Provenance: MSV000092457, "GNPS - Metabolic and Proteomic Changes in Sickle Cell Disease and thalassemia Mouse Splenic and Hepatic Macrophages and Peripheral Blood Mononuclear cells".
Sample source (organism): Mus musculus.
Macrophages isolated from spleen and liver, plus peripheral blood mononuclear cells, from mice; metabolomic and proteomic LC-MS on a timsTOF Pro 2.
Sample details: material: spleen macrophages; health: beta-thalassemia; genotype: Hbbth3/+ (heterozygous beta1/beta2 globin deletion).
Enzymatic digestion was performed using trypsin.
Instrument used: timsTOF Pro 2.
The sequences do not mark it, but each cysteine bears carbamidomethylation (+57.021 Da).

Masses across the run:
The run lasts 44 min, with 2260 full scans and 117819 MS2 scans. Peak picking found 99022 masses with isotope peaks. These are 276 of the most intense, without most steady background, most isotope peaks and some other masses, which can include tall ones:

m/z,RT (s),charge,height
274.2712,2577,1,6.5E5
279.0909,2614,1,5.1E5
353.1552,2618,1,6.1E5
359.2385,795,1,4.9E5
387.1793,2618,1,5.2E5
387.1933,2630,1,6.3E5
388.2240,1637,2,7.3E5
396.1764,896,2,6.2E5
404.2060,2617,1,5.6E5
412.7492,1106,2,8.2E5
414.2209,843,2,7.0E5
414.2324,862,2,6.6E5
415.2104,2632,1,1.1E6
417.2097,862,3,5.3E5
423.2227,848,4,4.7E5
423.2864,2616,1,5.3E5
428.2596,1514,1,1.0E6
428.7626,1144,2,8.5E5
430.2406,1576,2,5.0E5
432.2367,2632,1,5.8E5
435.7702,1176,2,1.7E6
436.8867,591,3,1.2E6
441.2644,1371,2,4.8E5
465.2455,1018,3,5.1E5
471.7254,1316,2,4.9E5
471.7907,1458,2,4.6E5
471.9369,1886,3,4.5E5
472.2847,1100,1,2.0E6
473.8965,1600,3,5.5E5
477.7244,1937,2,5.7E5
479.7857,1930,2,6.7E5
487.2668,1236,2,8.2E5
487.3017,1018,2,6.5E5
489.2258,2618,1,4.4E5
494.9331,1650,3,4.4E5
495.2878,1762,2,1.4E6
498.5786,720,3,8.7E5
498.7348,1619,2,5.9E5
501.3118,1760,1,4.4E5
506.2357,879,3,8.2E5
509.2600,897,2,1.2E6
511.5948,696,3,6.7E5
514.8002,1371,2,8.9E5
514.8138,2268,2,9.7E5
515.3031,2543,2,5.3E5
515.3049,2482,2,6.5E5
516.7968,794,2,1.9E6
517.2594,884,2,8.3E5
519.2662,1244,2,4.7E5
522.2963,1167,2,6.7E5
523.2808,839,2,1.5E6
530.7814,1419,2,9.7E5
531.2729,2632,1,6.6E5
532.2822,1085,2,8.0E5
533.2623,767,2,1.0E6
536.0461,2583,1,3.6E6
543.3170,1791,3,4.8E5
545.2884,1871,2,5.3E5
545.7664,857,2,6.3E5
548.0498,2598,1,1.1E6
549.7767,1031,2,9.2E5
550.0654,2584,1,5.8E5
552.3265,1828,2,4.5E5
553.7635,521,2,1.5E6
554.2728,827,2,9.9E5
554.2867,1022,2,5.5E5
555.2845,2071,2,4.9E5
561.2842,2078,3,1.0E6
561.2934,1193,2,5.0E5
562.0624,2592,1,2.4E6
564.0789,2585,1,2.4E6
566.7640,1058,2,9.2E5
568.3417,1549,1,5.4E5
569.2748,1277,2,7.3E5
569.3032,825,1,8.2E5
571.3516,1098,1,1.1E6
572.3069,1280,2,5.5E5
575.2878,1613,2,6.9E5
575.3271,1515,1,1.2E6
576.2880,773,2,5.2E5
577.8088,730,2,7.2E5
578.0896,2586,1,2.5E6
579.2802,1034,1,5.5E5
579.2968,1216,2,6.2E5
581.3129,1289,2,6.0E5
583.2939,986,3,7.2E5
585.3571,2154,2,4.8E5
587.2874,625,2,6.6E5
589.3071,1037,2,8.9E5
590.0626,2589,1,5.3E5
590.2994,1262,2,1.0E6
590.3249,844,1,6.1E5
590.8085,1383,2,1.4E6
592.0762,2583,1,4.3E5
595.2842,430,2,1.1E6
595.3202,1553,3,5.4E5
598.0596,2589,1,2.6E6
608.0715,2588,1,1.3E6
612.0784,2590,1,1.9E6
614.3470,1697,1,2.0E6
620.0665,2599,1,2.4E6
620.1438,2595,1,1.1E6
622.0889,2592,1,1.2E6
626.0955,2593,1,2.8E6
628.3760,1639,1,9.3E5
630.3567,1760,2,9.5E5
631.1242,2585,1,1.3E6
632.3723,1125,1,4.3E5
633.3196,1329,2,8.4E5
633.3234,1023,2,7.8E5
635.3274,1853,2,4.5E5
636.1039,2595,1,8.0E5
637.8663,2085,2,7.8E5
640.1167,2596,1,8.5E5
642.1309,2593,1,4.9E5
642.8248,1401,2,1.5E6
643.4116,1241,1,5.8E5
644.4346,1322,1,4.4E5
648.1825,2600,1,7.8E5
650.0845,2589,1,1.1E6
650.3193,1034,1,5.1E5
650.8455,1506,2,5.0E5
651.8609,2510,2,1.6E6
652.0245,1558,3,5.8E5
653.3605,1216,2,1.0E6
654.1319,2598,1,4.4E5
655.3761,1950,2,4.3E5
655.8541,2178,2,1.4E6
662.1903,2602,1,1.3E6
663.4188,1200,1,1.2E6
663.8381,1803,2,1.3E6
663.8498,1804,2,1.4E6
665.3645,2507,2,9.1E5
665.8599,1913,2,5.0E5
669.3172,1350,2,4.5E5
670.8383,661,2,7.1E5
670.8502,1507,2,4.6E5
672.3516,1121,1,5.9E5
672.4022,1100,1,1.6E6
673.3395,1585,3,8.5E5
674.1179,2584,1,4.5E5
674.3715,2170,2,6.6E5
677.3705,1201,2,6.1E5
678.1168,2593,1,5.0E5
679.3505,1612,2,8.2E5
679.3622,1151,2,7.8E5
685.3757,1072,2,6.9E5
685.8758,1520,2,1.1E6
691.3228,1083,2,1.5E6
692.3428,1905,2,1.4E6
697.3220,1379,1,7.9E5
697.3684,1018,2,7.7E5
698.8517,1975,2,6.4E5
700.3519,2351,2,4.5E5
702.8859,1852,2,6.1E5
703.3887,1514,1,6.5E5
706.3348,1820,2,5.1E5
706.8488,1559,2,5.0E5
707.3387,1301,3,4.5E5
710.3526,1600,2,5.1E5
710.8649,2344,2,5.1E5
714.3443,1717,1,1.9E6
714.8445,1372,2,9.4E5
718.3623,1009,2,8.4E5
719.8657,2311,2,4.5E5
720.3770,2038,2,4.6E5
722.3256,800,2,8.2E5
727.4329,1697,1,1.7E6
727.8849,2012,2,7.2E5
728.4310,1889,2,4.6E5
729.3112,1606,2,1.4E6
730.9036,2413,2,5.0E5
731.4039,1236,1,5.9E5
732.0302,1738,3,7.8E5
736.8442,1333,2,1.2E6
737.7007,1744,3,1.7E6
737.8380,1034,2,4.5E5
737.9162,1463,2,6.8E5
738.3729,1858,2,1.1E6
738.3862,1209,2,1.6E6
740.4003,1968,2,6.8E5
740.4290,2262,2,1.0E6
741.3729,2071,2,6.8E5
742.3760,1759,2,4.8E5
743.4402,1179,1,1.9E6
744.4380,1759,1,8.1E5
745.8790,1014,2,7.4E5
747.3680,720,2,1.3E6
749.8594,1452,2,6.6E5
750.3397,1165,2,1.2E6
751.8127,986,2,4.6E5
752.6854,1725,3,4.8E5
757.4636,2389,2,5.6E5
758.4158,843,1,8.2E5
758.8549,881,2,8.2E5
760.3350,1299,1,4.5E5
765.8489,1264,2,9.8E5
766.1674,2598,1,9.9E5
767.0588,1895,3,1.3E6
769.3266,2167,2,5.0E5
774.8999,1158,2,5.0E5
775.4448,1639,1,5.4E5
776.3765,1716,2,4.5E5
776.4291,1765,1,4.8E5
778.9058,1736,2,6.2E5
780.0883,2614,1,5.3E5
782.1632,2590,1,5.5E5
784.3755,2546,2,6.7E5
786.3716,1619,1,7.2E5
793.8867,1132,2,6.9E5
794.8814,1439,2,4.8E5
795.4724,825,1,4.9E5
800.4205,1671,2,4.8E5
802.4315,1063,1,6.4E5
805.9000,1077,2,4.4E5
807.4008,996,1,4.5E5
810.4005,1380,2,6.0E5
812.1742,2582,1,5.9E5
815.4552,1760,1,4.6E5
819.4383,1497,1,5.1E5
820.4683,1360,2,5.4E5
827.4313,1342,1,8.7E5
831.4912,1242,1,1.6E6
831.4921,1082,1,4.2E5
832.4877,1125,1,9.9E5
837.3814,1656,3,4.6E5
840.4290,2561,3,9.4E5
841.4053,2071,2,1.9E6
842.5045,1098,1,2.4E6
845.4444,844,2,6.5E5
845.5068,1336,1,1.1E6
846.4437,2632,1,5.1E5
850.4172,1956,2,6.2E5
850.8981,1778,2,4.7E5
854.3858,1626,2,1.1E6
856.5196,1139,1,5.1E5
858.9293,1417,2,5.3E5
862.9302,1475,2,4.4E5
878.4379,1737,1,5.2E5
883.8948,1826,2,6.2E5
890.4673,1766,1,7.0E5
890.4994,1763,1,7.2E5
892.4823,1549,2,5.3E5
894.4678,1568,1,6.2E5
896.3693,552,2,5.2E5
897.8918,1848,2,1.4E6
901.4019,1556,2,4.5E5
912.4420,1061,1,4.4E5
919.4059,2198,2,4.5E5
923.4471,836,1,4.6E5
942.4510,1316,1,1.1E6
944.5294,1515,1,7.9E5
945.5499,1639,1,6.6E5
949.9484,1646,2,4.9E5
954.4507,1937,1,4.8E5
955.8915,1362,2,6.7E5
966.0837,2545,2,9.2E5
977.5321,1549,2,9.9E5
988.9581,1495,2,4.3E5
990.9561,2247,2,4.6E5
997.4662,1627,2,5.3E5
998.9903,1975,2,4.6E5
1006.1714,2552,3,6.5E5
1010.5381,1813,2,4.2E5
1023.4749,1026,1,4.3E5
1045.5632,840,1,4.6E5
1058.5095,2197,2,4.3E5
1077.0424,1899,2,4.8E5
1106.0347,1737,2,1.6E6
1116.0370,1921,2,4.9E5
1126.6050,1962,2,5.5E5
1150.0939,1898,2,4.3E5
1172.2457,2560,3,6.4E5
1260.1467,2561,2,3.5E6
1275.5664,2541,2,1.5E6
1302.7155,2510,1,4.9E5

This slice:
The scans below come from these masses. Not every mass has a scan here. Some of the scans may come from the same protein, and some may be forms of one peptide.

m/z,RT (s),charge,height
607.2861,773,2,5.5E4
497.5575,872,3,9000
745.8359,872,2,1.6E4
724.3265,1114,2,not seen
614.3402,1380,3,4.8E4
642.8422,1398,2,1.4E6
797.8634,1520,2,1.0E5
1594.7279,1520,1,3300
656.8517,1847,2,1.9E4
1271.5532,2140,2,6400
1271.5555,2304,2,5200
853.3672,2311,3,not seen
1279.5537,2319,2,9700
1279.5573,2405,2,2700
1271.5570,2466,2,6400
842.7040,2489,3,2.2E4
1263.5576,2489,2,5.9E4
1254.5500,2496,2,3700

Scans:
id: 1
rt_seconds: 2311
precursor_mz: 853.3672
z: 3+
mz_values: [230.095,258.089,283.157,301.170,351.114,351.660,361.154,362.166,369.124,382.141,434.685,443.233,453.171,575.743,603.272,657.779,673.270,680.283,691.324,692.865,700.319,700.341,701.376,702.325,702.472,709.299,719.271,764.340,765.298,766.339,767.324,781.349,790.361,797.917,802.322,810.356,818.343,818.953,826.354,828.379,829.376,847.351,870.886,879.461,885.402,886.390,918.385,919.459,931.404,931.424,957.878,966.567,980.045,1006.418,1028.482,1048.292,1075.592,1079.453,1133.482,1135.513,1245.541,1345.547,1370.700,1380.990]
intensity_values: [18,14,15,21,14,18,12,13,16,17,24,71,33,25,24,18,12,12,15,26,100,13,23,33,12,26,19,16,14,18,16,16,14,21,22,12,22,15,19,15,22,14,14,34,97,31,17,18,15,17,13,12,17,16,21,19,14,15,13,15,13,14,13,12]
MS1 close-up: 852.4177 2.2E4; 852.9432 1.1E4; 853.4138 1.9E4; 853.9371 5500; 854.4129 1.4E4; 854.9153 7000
Peaks accounted for:
443.233 → y5
603.272 → y6 +C
700.319 → y7 +P
828.379 → y8 +Q
885.402 → y9 +G
1245.541 → y12 +W(diox)AA
870.886 → y16++
818.343 → b7
1079.453 → b9 +NF
434.685 → y9-NH3++
1133.482 → b10-NH3
847.351 → parent-H2O+++
Candidate peptides:
* WVDGSSWNFAYW(diox)AAGQPCPGGGR: 35%

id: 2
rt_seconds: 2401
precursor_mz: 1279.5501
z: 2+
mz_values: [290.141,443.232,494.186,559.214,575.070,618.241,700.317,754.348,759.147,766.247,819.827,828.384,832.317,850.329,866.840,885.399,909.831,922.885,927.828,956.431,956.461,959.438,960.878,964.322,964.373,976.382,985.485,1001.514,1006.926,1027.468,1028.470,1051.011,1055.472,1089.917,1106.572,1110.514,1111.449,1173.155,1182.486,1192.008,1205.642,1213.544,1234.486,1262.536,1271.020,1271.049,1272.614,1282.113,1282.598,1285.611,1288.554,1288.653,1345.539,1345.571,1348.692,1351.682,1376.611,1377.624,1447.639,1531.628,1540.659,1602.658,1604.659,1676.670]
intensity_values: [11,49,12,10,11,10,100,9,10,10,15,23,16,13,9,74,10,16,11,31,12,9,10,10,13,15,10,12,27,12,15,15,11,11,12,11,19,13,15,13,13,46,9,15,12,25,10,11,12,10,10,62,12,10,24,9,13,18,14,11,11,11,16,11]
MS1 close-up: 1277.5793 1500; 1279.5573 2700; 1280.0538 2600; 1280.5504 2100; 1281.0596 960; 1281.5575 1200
Peaks accounted for:
443.232 → y5
700.317 → y7 +PC
828.384 → y8 +Q
885.399 → y9 +G
956.431 → y10 +A
1027.468 → y11 +A
1213.544 → y12 +W
1376.611 → y13 +Y
1447.639 → y14 +A
850.329 → b7
964.373 → b8 +N
1111.449 → b9 +F
1182.486 → b10 +A
1345.539 → b11 +Y
1531.628 → b12 +W
1602.658 → b13 +A
559.214 → b5-H2O
832.317 → b7-H2O
1271.049 → parent-NH3++
1377.624 → y13 isotope
Candidate peptides:
* W(diox)VDGSSWNFAYWAAGQPCPGGGR: 75%
* WVDGSSW(diox)NFAYWAAGQPCPGGGR: 5%
Too few site-determining ions to place the modification firmly.

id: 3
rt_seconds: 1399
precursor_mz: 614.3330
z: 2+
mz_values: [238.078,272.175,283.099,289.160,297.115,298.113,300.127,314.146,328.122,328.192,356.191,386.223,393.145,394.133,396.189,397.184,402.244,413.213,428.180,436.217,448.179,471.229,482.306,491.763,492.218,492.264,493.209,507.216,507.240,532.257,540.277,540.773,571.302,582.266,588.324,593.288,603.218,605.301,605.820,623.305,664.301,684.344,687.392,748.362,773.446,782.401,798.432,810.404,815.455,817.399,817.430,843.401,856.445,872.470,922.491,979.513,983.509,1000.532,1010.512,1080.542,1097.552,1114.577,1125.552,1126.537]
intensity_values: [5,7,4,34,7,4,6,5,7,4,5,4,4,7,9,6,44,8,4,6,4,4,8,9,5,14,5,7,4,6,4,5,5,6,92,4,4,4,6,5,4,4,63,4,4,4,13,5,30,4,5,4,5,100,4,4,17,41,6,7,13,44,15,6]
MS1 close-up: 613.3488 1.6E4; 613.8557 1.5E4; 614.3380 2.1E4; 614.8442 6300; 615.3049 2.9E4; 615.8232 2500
Peaks accounted for:
289.160 → y3 +GGR
402.244 → y4 +I
588.324 → y5 +W
687.392 → y6 +V
815.455 → y7 +Q
872.470 → y8 +G
1000.532 → y9 +Q
1114.577 → y10 +N
356.191 → b3 +INQ
413.213 → b4 +G
571.302 → y5-NH3
798.432 → y7-NH3
983.509 → y9-NH3
1097.552 → y10-NH3
396.189 → b4-NH3
623.305 → b6-NH3
328.192 → a3
605.820 → parent-NH3++
300.127 → int(NQG)
314.146 → int(QGQ)
Candidate peptides:
* INQGQVWIGGR: 99%

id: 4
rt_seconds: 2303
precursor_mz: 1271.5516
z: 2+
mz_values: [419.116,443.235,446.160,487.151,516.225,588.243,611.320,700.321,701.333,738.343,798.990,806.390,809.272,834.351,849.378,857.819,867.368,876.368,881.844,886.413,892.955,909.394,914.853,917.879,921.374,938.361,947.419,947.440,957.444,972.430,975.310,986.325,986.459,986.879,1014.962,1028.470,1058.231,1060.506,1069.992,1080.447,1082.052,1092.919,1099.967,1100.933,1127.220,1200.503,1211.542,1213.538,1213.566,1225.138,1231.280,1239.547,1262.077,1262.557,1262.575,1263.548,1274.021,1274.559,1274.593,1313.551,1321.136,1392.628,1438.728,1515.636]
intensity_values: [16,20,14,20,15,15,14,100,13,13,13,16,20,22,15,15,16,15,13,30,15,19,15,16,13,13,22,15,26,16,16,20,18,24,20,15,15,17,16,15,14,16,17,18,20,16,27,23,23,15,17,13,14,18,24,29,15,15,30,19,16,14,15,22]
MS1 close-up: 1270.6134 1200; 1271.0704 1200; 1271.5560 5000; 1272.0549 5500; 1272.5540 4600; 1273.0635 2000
Peaks accounted for:
443.235 → y5
700.321 → y7 +PC
1392.628 → y13
1313.551 → b11
1515.636 → b12 +W(ox)
947.419 → y17-NH3++
1262.557 → parent-H2O++
Candidate peptides:
* WVDGSSWNFAYW(ox)AAGQPCPGGGR: 10%
* W(ox)VDGSSWNFAYWAAGQPCPGGGR: 10%
* WVDGSSW(ox)NFAYWAAGQPCPGGGR: 10%
Too few site-determining ions to place the modification firmly.

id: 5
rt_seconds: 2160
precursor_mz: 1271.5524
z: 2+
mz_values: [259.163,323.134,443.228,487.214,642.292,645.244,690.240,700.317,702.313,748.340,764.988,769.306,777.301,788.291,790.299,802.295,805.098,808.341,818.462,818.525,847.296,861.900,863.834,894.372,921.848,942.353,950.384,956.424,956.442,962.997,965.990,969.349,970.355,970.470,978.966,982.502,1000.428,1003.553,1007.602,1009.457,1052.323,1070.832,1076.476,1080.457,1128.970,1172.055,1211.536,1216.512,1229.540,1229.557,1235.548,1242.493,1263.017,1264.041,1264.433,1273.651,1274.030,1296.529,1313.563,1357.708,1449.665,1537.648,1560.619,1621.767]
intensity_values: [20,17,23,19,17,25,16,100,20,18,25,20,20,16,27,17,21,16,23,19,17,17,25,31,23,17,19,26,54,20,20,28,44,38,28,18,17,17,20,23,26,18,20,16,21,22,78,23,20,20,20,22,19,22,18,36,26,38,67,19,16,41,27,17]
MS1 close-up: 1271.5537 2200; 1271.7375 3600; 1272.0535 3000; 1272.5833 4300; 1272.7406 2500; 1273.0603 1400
Peaks accounted for: none made
Candidate peptides: unidentified

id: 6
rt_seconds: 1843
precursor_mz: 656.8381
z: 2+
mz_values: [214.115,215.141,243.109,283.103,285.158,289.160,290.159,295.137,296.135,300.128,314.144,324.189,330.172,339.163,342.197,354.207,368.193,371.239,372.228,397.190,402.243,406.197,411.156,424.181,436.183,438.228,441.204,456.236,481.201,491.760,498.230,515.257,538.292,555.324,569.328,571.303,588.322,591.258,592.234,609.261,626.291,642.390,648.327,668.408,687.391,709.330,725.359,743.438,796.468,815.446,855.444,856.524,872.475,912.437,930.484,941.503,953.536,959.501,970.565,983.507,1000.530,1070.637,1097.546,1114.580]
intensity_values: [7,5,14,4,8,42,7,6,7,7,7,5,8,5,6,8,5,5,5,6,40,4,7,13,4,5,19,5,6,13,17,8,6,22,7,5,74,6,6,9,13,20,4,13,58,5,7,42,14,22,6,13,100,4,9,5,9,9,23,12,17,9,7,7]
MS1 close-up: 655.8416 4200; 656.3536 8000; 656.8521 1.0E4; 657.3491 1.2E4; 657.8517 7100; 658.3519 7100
Against scan 3, this peptide measures about 85.01 Da heavier. Recurring here: scan 3's y3, y4, y5, y6, y7, y8, y9 and y10. Shifted by that mass: that scan's b3 to 441.204 (b4 here), b4 to 498.230 (b5 here).
Peaks accounted for:
289.160 → y3 +GGR
402.243 → y4 +I
588.322 → y5 +W
687.391 → y6 +V
815.446 → y7 +Q
872.475 → y8 +G
1000.530 → y9 +Q
1114.580 → y10 +N
441.204 → b4
498.230 → b5 +G
626.291 → b6 +Q
725.359 → b7 +V
571.303 → y5-NH3
855.444 → y8-NH3
983.507 → y9-NH3
1097.546 → y10-NH3
295.137 → b3-H2O
424.181 → b4-NH3
481.201 → b5-NH3
609.261 → b6-NH3
285.158 → a3
648.327 → parent-NH3++
243.109 → int(NQ)
300.128 → int(NQG)
314.144 → int(QGQ)
Candidate peptides:
* (fo)-GINQGQVWIGGR: 75%

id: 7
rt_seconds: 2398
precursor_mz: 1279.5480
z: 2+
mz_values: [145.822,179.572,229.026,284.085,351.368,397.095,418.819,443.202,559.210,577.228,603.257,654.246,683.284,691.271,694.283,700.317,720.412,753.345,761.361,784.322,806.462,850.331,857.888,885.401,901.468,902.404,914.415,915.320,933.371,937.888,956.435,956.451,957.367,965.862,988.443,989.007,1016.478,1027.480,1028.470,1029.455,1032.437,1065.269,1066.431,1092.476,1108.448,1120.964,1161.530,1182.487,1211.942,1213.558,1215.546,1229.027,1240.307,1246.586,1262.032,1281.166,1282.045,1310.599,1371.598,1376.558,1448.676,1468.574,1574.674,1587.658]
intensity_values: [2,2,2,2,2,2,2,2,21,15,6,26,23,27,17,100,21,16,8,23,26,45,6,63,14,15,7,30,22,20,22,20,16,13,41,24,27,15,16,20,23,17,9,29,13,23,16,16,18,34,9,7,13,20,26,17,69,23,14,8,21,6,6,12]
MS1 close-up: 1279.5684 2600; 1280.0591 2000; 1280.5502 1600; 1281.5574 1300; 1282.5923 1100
Peaks accounted for:
603.257 → y6
700.317 → y7 +P
885.401 → y9 +GQ
956.435 → y10 +A
1027.480 → y11 +A
1213.558 → y12 +W
1120.964 → y21++
577.228 → b5
850.331 → b7 +SW
1182.487 → b10 +NFA
683.284 → y7-NH3
1161.530 → y22-H2O++
559.210 → b5-H2O
Candidate peptides:
* W(diox)VDGSSWNFAYWAAGQPCPGGGR: 35%

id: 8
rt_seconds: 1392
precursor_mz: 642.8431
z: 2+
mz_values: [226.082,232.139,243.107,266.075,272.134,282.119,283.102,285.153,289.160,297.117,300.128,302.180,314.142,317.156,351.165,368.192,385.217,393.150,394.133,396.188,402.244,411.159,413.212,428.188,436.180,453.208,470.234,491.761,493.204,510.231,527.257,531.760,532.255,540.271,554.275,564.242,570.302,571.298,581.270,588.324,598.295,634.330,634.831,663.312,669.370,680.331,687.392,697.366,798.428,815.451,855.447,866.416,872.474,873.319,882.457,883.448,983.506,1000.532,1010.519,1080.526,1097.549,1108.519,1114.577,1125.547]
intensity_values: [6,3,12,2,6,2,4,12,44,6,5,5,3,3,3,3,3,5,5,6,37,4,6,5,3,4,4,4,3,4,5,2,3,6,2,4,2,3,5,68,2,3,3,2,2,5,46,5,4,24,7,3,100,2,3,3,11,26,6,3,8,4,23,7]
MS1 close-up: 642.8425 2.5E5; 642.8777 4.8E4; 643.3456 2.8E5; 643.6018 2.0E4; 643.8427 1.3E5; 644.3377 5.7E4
Relative to scan 3, the neutral mass is about 57.02 Da heavier. Recurring here: that scan's y3, y4, y5, y6, y7, y8, y9 and y10. Moved by the same mass: scan 3's b3 to 413.212 (b4 here), b4 to 470.234 (b5 here).
Peaks accounted for:
232.139 → y2 +GR
289.160 → y3 +G
402.244 → y4 +I
588.324 → y5 +W
687.392 → y6 +V
815.451 → y7 +Q
872.474 → y8 +G
1000.532 → y9 +Q
1114.577 → y10 +N
285.153 → b3 +GIN
413.212 → b4 +Q
470.234 → b5 +G
598.295 → b6 +Q
697.366 → b7 +V
883.448 → b8 +W
272.134 → y3-NH3
385.217 → y4-NH3
571.298 → y5-NH3
798.428 → y7-NH3
855.447 → y8-NH3
983.506 → y9-NH3
1097.549 → y10-NH3
396.188 → b4-NH3
453.208 → b5-NH3
581.270 → b6-NH3
680.331 → b7-NH3
866.416 → b8-NH3
570.302 → a6
669.370 → a7
634.330 → parent-NH3++
243.107 → int(NQ)
300.128 → int(NQG)
428.188 → int(NQGQ)
634.831 → parent-NH3++ isotope
Candidate peptides:
* GINQGQVWIGGR: 99%

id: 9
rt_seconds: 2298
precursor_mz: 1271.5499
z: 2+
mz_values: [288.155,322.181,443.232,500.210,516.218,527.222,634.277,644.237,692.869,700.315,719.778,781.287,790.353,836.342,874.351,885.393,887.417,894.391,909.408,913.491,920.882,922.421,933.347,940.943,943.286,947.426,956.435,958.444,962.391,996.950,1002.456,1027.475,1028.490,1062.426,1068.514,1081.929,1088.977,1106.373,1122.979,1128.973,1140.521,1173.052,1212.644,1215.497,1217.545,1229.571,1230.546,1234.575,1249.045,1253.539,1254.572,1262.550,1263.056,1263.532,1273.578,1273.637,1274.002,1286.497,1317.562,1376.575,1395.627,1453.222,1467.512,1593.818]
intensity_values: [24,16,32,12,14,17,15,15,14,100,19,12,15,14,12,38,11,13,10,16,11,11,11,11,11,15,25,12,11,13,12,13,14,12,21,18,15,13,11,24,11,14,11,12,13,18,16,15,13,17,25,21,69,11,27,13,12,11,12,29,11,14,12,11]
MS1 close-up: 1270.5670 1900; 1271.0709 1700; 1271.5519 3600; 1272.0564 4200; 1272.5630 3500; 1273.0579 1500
Peaks accounted for:
443.232 → y5
700.315 → y7 +PC
885.393 → y9 +GQ
956.435 → y10 +A
1027.475 → y11 +A
1128.973 → y21++
947.426 → y17-NH3++
527.222 → b5-H2O
1062.426 → b9-NH3
1262.550 → parent-H2O++
1263.056 → parent-NH3++
Candidate peptides:
* WVDGSSWNFAYW(ox)AAGQPCPGGGR: 35%

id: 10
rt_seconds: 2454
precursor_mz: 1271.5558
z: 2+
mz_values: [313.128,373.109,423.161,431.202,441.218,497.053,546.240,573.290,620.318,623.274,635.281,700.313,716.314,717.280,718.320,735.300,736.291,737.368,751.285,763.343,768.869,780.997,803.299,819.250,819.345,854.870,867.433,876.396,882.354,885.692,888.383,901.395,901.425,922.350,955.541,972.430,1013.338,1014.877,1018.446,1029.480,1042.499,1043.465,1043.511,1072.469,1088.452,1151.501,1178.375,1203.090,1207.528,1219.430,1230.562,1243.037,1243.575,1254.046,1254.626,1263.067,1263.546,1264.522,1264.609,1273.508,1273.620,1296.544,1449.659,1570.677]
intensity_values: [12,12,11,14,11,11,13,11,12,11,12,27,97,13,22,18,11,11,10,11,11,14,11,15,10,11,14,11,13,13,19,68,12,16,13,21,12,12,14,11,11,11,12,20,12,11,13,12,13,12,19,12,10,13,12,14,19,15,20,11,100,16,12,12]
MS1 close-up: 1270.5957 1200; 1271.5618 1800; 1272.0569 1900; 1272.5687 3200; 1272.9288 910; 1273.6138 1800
Peaks accounted for:
716.314 → y7
901.395 → y9 +GQ
972.430 → y10 +A
1043.465 → y11 +A
1570.677 → b13
1296.544 → b11-NH3
Candidate peptides:
* WVDGSSWNFAYWAAGQPCP(ox)GGGR: 40%

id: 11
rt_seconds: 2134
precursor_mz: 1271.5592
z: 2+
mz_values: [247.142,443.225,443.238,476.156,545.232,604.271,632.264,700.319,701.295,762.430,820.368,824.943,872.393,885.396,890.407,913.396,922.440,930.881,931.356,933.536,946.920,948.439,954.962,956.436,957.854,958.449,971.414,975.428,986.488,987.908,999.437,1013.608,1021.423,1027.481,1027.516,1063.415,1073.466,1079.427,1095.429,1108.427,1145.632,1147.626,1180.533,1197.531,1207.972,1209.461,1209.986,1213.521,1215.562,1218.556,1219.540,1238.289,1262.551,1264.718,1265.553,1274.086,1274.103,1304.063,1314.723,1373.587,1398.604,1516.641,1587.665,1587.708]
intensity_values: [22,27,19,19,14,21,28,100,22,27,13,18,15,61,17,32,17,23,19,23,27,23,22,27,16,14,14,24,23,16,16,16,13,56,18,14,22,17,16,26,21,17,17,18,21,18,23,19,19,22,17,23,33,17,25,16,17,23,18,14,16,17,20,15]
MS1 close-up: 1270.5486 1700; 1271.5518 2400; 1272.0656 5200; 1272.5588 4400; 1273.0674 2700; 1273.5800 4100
Peaks accounted for:
443.238 → y5
700.319 → y7 +PC
885.396 → y9 +GQ
956.436 → y10 +A
1027.481 → y11 +A
999.437 → y18++
545.232 → b5
632.264 → b6 +S
931.356 → b8-NH3
604.271 → a6
1262.551 → parent-H2O++
Candidate peptides:
* WVDGSSW(ox)NFAYWAAGQPCPGGGR: 25%
* WVDGSSWNFAYW(ox)AAGQPCPGGGR: 5%
Too few site-determining ions to place the modification firmly.

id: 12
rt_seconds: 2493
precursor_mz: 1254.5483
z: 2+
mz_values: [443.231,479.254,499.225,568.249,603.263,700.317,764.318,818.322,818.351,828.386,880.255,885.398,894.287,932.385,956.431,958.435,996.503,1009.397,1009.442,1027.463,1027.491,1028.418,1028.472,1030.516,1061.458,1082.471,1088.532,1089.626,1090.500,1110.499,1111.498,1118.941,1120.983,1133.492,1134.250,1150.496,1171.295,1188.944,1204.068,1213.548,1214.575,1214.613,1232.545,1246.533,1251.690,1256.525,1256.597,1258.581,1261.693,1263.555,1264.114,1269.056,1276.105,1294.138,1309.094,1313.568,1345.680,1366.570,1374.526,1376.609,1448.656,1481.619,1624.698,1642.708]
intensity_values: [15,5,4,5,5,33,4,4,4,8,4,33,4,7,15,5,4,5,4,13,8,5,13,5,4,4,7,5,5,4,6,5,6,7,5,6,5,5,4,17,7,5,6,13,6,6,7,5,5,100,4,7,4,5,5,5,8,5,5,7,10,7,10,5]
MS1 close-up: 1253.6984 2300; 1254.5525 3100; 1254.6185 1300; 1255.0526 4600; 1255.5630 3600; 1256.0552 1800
Peaks accounted for: none made
Candidate peptides: no confident match

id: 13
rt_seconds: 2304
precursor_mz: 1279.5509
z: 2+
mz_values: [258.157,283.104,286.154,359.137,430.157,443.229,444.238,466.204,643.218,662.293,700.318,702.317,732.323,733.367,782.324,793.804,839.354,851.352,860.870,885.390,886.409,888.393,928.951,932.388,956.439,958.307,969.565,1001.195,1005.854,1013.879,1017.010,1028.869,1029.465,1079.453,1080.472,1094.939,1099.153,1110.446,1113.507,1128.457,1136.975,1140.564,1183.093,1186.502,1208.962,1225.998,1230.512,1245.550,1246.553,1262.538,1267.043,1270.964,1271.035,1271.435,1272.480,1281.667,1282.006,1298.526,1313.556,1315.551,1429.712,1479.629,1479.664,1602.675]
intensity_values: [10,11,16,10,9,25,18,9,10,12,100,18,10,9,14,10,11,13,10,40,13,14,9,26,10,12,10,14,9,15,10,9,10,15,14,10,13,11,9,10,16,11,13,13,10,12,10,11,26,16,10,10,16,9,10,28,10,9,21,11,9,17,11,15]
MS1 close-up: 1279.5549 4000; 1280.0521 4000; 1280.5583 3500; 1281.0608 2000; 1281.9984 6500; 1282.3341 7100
Peaks accounted for:
443.229 → y5
700.318 → y7 +PC
885.390 → y9 +GQ
956.439 → y10 +A
1245.550 → y12 +W(diox)A
1479.629 → y14 +AY
1136.975 → y21++
1186.502 → y22++ +V
286.154 → b2 +WV
932.388 → b8
1079.453 → b9 +F
1313.556 → b11 +AY
1602.675 → b13 +W(diox)A
1128.457 → y21-NH3++
258.157 → a2
1271.035 → parent-NH3++
Candidate peptides:
* WVDGSSWNFAYW(diox)AAGQPCPGGGR: 40%

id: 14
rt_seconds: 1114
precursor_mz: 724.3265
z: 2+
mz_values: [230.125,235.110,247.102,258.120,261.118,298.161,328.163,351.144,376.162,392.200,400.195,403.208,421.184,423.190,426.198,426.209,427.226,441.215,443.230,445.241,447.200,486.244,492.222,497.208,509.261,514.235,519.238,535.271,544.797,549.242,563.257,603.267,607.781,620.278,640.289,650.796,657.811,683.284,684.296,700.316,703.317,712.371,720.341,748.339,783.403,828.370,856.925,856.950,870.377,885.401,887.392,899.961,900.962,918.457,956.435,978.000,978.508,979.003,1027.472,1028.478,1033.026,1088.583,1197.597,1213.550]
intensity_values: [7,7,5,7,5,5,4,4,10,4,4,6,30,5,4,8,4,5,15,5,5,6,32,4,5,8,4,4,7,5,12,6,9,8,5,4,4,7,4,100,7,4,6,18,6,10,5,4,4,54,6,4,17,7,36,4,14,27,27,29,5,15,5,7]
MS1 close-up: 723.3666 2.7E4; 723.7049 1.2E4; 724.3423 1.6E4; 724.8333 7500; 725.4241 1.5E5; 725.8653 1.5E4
Peaks accounted for:
443.230 → y5
603.267 → y6 +C
700.316 → y7 +P
828.370 → y8 +Q
885.401 → y9 +G
956.435 → y10 +A
1027.472 → y11 +A
514.235 → y11++
1213.550 → y12 +W
235.110 → b2 +AY
421.184 → b3 +W
492.222 → b4 +A
563.257 → b5 +A
620.278 → b6 +G
748.339 → b7 +Q
426.209 → y5-NH3
683.284 → y7-NH3
720.341 → a7
258.120 → int(WA)
328.163 → int(AAGQ)
1028.478 → y11 isotope
Candidate peptides:
* AYWAAGQPCPGGGR: 99%

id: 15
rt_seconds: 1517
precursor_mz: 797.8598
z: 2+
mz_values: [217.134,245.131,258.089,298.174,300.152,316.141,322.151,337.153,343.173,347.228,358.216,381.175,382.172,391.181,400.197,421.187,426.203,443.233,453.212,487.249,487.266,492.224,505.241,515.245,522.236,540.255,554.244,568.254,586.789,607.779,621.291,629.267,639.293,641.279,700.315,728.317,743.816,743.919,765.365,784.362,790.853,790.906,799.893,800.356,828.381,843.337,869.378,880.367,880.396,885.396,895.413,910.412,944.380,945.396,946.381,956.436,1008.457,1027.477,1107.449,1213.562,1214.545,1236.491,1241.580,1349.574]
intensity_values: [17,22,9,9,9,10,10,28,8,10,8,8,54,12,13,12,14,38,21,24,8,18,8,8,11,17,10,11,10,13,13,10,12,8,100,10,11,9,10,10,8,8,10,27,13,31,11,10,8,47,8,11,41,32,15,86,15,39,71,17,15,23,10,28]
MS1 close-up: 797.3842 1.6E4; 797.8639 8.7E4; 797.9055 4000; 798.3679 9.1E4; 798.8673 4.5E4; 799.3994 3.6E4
Against scan 14, this peptide measures about 147.07 Da heavier. Shared peaks include that scan's y5, y7, y8, y9, y10, y11 and y12. Shifted by that mass: that scan's b2 to 382.172 (b3 here), b3 to 568.254 (b4 here), b4 to 639.293 (b5 here), b7 to 895.413 (b8 here).
Peaks accounted for:
443.233 → y5
700.315 → y7 +PC
828.381 → y8 +Q
885.396 → y9 +G
956.436 → y10 +A
1027.477 → y11 +A
1213.562 → y12 +W
382.172 → b3 +FAY
568.254 → b4 +W
639.293 → b5 +A
895.413 → b8 +AGQ
426.203 → y5-NH3
621.291 → b5-H2O
421.187 → int(AYW)
492.224 → int(AYWA)
Candidate peptides:
* FAYWAAGQPCPGGGR: 99%

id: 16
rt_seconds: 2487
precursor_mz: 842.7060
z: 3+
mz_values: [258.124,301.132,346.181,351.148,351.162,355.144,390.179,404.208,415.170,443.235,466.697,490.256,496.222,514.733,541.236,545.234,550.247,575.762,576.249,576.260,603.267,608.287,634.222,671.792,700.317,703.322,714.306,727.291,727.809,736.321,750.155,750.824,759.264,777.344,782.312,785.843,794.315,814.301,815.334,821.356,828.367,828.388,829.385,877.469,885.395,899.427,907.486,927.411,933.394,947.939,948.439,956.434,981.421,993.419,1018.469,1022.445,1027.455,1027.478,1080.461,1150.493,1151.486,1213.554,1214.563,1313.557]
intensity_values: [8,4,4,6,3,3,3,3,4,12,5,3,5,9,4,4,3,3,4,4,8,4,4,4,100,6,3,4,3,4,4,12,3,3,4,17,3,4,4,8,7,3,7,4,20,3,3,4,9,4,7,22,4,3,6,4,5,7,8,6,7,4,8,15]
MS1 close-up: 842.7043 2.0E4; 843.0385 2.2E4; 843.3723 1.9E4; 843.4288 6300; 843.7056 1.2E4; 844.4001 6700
Against scan 15, this peptide measures about 931.39 Da heavier. Recurring here: that scan's y5, y7, y8, y9, y10, y11 and y12. Moved by the same mass: scan 15's b3 to 1313.557 (b11 here).
Peaks accounted for:
346.181 → y4
443.235 → y5 +P
603.267 → y6 +C
700.317 → y7 +P
828.388 → y8 +Q
885.395 → y9 +G
956.434 → y10 +A
1027.478 → y11 +A
1213.554 → y12 +W
947.939 → y17++
545.234 → b5
1150.493 → b10
1313.557 → b11 +Y
258.124 → int(WA)
301.132 → int(WN)
355.144 → int(PCP)
496.222 → int(NFAY)
948.439 → y17++ isotope
Candidate peptides:
* WVDGSSWNFAYWAAGQPCPGGGR: 99%

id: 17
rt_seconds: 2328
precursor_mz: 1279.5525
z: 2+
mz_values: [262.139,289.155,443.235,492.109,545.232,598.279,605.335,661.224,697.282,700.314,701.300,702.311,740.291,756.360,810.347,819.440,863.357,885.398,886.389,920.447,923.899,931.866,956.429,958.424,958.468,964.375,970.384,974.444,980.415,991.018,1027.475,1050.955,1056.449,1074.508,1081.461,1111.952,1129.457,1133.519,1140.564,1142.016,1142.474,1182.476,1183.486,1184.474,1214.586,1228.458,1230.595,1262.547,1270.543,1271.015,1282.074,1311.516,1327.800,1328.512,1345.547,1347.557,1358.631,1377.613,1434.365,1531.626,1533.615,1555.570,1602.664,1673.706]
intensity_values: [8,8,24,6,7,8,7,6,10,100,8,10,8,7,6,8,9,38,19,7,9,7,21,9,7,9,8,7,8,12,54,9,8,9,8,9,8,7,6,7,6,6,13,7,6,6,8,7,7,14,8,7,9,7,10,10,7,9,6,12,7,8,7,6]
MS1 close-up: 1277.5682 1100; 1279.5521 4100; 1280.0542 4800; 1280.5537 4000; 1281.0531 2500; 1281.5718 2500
Peaks accounted for:
443.235 → y5
700.314 → y7 +PC
885.398 → y9 +GQ
956.429 → y10 +A
1027.475 → y11 +A
1050.955 → y19++
545.232 → b5
964.375 → b8 +SW(diox)N
1182.476 → b10 +FA
1345.547 → b11 +Y
1531.626 → b12 +W
1602.664 → b13 +A
1673.706 → b14 +A
1328.512 → b11-NH3
1270.543 → parent-H2O++
1271.015 → parent-NH3++
Candidate peptides:
* WVDGSSW(diox)NFAYWAAGQPCPGGGR: 35%

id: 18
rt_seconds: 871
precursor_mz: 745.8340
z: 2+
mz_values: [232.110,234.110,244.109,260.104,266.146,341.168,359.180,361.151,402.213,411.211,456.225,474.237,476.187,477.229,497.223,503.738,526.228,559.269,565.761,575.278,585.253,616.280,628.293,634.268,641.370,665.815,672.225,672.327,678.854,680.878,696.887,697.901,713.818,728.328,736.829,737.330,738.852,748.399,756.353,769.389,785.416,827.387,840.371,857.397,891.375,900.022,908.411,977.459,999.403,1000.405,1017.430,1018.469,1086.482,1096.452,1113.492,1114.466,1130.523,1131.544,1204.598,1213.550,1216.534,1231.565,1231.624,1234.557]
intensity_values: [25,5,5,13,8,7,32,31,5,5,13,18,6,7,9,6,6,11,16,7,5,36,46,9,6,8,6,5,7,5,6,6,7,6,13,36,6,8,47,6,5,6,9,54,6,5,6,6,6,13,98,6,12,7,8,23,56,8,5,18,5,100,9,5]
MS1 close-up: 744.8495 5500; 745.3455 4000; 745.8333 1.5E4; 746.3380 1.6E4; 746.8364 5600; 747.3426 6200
Peaks accounted for:
628.293 → y5
756.353 → y6 +Q
857.397 → y7 +T
1017.430 → y8 +C
1130.523 → y9 +L
565.761 → y9++
1231.565 → y10 +T
616.280 → y10++
665.815 → y11++ +V
260.104 → b2 +CV
361.151 → b3 +T
474.237 → b4 +L
634.268 → b5 +C
1114.466 → b10
359.180 → y2-H2O
497.223 → y3-NH3
840.371 → y7-NH3
999.403 → y8-H2O
1000.405 → y8-NH3
1113.492 → y9-NH3
1213.550 → y10-H2O
456.225 → b4-H2O
1096.452 → b10-H2O
232.110 → a2
1086.482 → a10
736.829 → parent-H2O++
737.330 → parent-NH3++
Candidate peptides:
* CVTLCTQGGHW(ox)R: 70%

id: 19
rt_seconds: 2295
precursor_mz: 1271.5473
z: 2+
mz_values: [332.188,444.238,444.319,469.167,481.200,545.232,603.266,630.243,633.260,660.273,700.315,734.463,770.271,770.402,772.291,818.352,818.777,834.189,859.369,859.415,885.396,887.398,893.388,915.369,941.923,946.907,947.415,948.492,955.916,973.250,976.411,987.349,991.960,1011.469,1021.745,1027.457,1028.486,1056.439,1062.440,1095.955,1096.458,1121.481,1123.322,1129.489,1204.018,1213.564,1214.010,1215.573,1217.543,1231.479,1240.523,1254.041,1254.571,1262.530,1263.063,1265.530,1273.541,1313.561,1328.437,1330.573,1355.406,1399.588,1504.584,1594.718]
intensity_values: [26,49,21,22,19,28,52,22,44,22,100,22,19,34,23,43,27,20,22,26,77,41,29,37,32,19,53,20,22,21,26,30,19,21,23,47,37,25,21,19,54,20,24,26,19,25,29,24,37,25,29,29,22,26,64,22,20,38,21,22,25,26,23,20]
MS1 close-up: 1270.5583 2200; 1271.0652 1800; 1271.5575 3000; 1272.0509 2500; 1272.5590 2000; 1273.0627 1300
Peaks accounted for:
603.266 → y6
700.315 → y7 +P
885.396 → y9 +GQ
1027.457 → y11 +AA
1213.564 → y12 +W
1594.718 → y15 +FAY
955.916 → y17++ +W(ox)N
545.232 → b5
947.415 → y17-NH3++
1062.440 → y20-H2O++
1262.530 → parent-H2O++
Candidate peptides:
* WVDGSSW(ox)NFAYWAAGQPCPGGGR: 25%
* W(ox)VDGSSWNFAYWAAGQPCPGGGR: 10%
Too few site-determining ions to place the modification firmly.

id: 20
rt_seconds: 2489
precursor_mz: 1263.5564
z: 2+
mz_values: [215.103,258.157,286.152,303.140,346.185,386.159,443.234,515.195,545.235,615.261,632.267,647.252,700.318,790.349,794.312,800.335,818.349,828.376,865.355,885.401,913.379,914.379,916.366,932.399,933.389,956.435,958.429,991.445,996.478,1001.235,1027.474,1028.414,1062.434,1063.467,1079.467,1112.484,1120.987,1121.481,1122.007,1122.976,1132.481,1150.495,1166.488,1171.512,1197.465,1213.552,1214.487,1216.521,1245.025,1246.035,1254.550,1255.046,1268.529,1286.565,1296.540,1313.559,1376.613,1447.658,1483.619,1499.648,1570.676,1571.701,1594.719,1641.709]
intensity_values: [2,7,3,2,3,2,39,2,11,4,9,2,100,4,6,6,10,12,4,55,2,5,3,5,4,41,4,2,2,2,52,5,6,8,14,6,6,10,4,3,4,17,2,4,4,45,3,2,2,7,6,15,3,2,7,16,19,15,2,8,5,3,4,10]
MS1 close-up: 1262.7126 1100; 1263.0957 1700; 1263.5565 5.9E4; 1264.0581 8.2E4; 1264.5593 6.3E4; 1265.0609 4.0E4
The same neutral mass as scan 16, at another charge and at about the same time. Shared peaks include that scan's y4, y5, y7, y8, y9, y10, y11 and y12.
Peaks accounted for:
346.185 → y4
443.234 → y5 +P
700.318 → y7 +PC
828.376 → y8 +Q
885.401 → y9 +G
956.435 → y10 +A
1027.474 → y11 +A
1213.552 → y12 +W
1376.613 → y13 +Y
1447.658 → y14 +A
1594.719 → y15 +F
991.445 → y18++ +SWN
1063.467 → y20++ +GS
1120.987 → y21++ +D
286.152 → b2 +WV
545.235 → b5 +DGS
632.267 → b6 +S
818.349 → b7 +W
932.399 → b8 +N
1079.467 → b9 +F
1150.495 → b10 +A
1313.559 → b11 +Y
1499.648 → b12 +W
1570.676 → b13 +A
1641.709 → b14 +A
1112.484 → y21-NH3++
800.335 → b7-H2O
914.379 → b8-H2O
1062.434 → b9-NH3
1132.481 → b10-H2O
1296.540 → b11-NH3
258.157 → a2
790.349 → a7
1254.550 → parent-H2O++
1255.046 → parent-NH3++
215.103 → int(VD)
1121.481 → y21++ isotope
Candidate peptides:
* WVDGSSWNFAYWAAGQPCPGGGR: 98%

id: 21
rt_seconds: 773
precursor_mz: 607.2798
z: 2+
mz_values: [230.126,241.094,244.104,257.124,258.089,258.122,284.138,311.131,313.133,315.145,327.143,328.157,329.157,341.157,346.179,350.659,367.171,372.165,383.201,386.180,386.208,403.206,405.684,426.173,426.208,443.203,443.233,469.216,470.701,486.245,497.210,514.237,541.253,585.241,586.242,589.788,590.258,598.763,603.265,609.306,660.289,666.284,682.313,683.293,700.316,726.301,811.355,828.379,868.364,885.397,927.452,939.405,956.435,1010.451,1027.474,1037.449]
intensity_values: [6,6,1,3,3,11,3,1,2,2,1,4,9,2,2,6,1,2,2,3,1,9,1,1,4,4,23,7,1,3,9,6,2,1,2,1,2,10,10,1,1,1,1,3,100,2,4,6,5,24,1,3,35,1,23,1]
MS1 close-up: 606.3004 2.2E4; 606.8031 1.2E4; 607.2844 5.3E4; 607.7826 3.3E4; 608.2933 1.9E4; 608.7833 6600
Compared with scan 14, this peptide measures about 234.09 Da lighter. Recurring here: that scan's y5, y6, y7, y8, y9, y10 and y11. Moved by the same mass: scan 14's b4 to 258.122 (b2 here), b5 to 329.157 (b3 here), b6 to 386.180 (b4 here), b7 to 514.237 (b5 here).
Peaks accounted for:
346.179 → y4
443.233 → y5 +P
603.265 → y6 +C
700.316 → y7 +P
350.659 → y7++
828.379 → y8 +Q
885.397 → y9 +G
443.203 → y9++
956.435 → y10 +A
1027.474 → y11 +A
258.122 → b2 +WA
329.157 → b3 +A
386.180 → b4 +G
514.237 → b5 +Q
868.364 → b8 +PCP
426.208 → y5-NH3
586.242 → y6-NH3
683.293 → y7-NH3
811.355 → y8-NH3
939.405 → y10-NH3
1010.451 → y11-NH3
497.210 → b5-NH3
230.126 → a2
486.245 → a5
598.763 → parent-NH3++
257.124 → int(AGQ)
258.089 → int(PC)
328.157 → int(AAGQ)
Candidate peptides:
* WAAGQPCPGGGR: 99%

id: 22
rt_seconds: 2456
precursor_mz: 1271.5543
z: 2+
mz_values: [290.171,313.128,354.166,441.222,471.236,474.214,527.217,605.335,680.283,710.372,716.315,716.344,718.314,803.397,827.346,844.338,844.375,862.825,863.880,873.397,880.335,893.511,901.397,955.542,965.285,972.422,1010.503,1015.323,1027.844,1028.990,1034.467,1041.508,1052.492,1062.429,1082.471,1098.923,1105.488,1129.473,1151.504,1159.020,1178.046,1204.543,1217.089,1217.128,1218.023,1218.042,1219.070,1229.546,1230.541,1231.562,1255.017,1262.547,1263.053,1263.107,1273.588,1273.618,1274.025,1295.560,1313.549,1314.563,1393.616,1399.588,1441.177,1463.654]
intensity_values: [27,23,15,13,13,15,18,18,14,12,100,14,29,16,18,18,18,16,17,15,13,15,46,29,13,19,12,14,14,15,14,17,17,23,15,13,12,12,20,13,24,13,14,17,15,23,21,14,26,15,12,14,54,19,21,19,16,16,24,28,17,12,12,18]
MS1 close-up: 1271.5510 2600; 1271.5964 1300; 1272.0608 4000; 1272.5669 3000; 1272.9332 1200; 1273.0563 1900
Peaks accounted for:
716.315 → y7
844.375 → y8 +Q
901.397 → y9 +G
972.422 → y10 +A
1229.546 → y12 +WA
1463.654 → y14 +AY
1313.549 → b11
827.346 → y8-NH3
527.217 → b5-H2O
1062.429 → b9-NH3
1295.560 → b11-H2O
1262.547 → parent-H2O++
1263.053 → parent-NH3++
1314.563 → b11 isotope
Candidate peptides:
* WVDGSSWNFAYWAAGQPCP(ox)GGGR: 35%

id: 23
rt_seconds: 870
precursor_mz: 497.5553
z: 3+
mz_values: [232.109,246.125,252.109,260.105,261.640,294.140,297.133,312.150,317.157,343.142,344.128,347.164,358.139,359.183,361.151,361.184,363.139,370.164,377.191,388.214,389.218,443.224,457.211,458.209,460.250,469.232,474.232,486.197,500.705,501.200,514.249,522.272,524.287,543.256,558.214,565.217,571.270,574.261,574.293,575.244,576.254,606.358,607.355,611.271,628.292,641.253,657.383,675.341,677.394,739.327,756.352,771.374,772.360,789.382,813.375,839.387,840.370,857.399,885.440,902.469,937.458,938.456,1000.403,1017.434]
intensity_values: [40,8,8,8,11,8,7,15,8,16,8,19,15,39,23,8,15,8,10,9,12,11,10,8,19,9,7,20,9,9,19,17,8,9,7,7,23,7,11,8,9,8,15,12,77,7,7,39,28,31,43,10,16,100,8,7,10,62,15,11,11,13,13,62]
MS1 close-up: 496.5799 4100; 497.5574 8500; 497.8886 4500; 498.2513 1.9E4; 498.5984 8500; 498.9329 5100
Peaks accounted for:
377.191 → y2 +W(ox)R
514.249 → y3 +H
571.270 → y4 +G
628.292 → y5 +G
756.352 → y6 +Q
857.399 → y7 +T
1017.434 → y8 +C
260.105 → b2 +CV
361.151 → b3 +T
474.232 → b4 +L
359.183 → y2-H2O
611.271 → y5-NH3
739.327 → y6-NH3
370.164 → y6-NH3++
839.387 → y7-H2O
840.370 → y7-NH3
1000.403 → y8-NH3
500.705 → y8-NH3++
343.142 → b3-H2O
232.109 → a2
252.109 → int(GGH)
Candidate peptides:
* CVTLCTQGGHW(ox)R: 75%

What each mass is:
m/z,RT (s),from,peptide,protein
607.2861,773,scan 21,WAAGQPCPGGGR,Prg2
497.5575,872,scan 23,CVTLCTQGGHW(ox)R (uncertain),"Prg2, if the peptide is right"
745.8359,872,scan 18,CVTLCTQGGHW(ox)R (uncertain),"Prg2, if the peptide is right"
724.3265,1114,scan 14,AYWAAGQPCPGGGR,Prg2
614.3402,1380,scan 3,INQGQVWIGGR,Prg2
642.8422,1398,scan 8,GINQGQVWIGGR,Prg2
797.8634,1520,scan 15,FAYWAAGQPCPGGGR,Prg2
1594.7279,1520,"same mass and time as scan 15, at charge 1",FAYWAAGQPCPGGGR,Prg2
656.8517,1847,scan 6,(fo)-GINQGQVWIGGR (uncertain),"Prg2, if the peptide is right"
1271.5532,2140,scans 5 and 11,WVDGSSW(ox)NFAYWAAGQPCPGGGR (only a guess),"Prg2, if the peptide is right"
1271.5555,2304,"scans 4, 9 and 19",WVDGSSWNFAYW(ox)AAGQPCPGGGR (only a guess),"Prg2, if the peptide is right"
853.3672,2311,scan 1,WVDGSSWNFAYW(diox)AAGQPCPGGGR (only a guess),"Prg2, if the peptide is right"
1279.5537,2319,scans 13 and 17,WVDGSSWNFAYW(diox)AAGQPCPGGGR (only a guess),"Prg2, if the peptide is right"
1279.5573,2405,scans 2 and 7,W(diox)VDGSSWNFAYWAAGQPCPGGGR (site uncertain),Prg2
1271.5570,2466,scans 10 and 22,WVDGSSWNFAYWAAGQPCP(ox)GGGR (only a guess),"Prg2, if the peptide is right"
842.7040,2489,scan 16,WVDGSSWNFAYWAAGQPCPGGGR,Prg2
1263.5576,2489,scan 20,WVDGSSWNFAYWAAGQPCPGGGR,Prg2
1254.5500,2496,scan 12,unlabelled,-

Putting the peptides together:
- Scans 2, 3, 8, 14, 15, 16, 20 and 21: 6 peptides of Bone marrow proteoglycan (Prg2, Q61878). These scans cover residues 152-163 and 175-197 of its 223 residues. Scans 1, 4, 6, 7, 9, 10, 11, 13, 17, 18, 19, 22 and 23 may belong here too.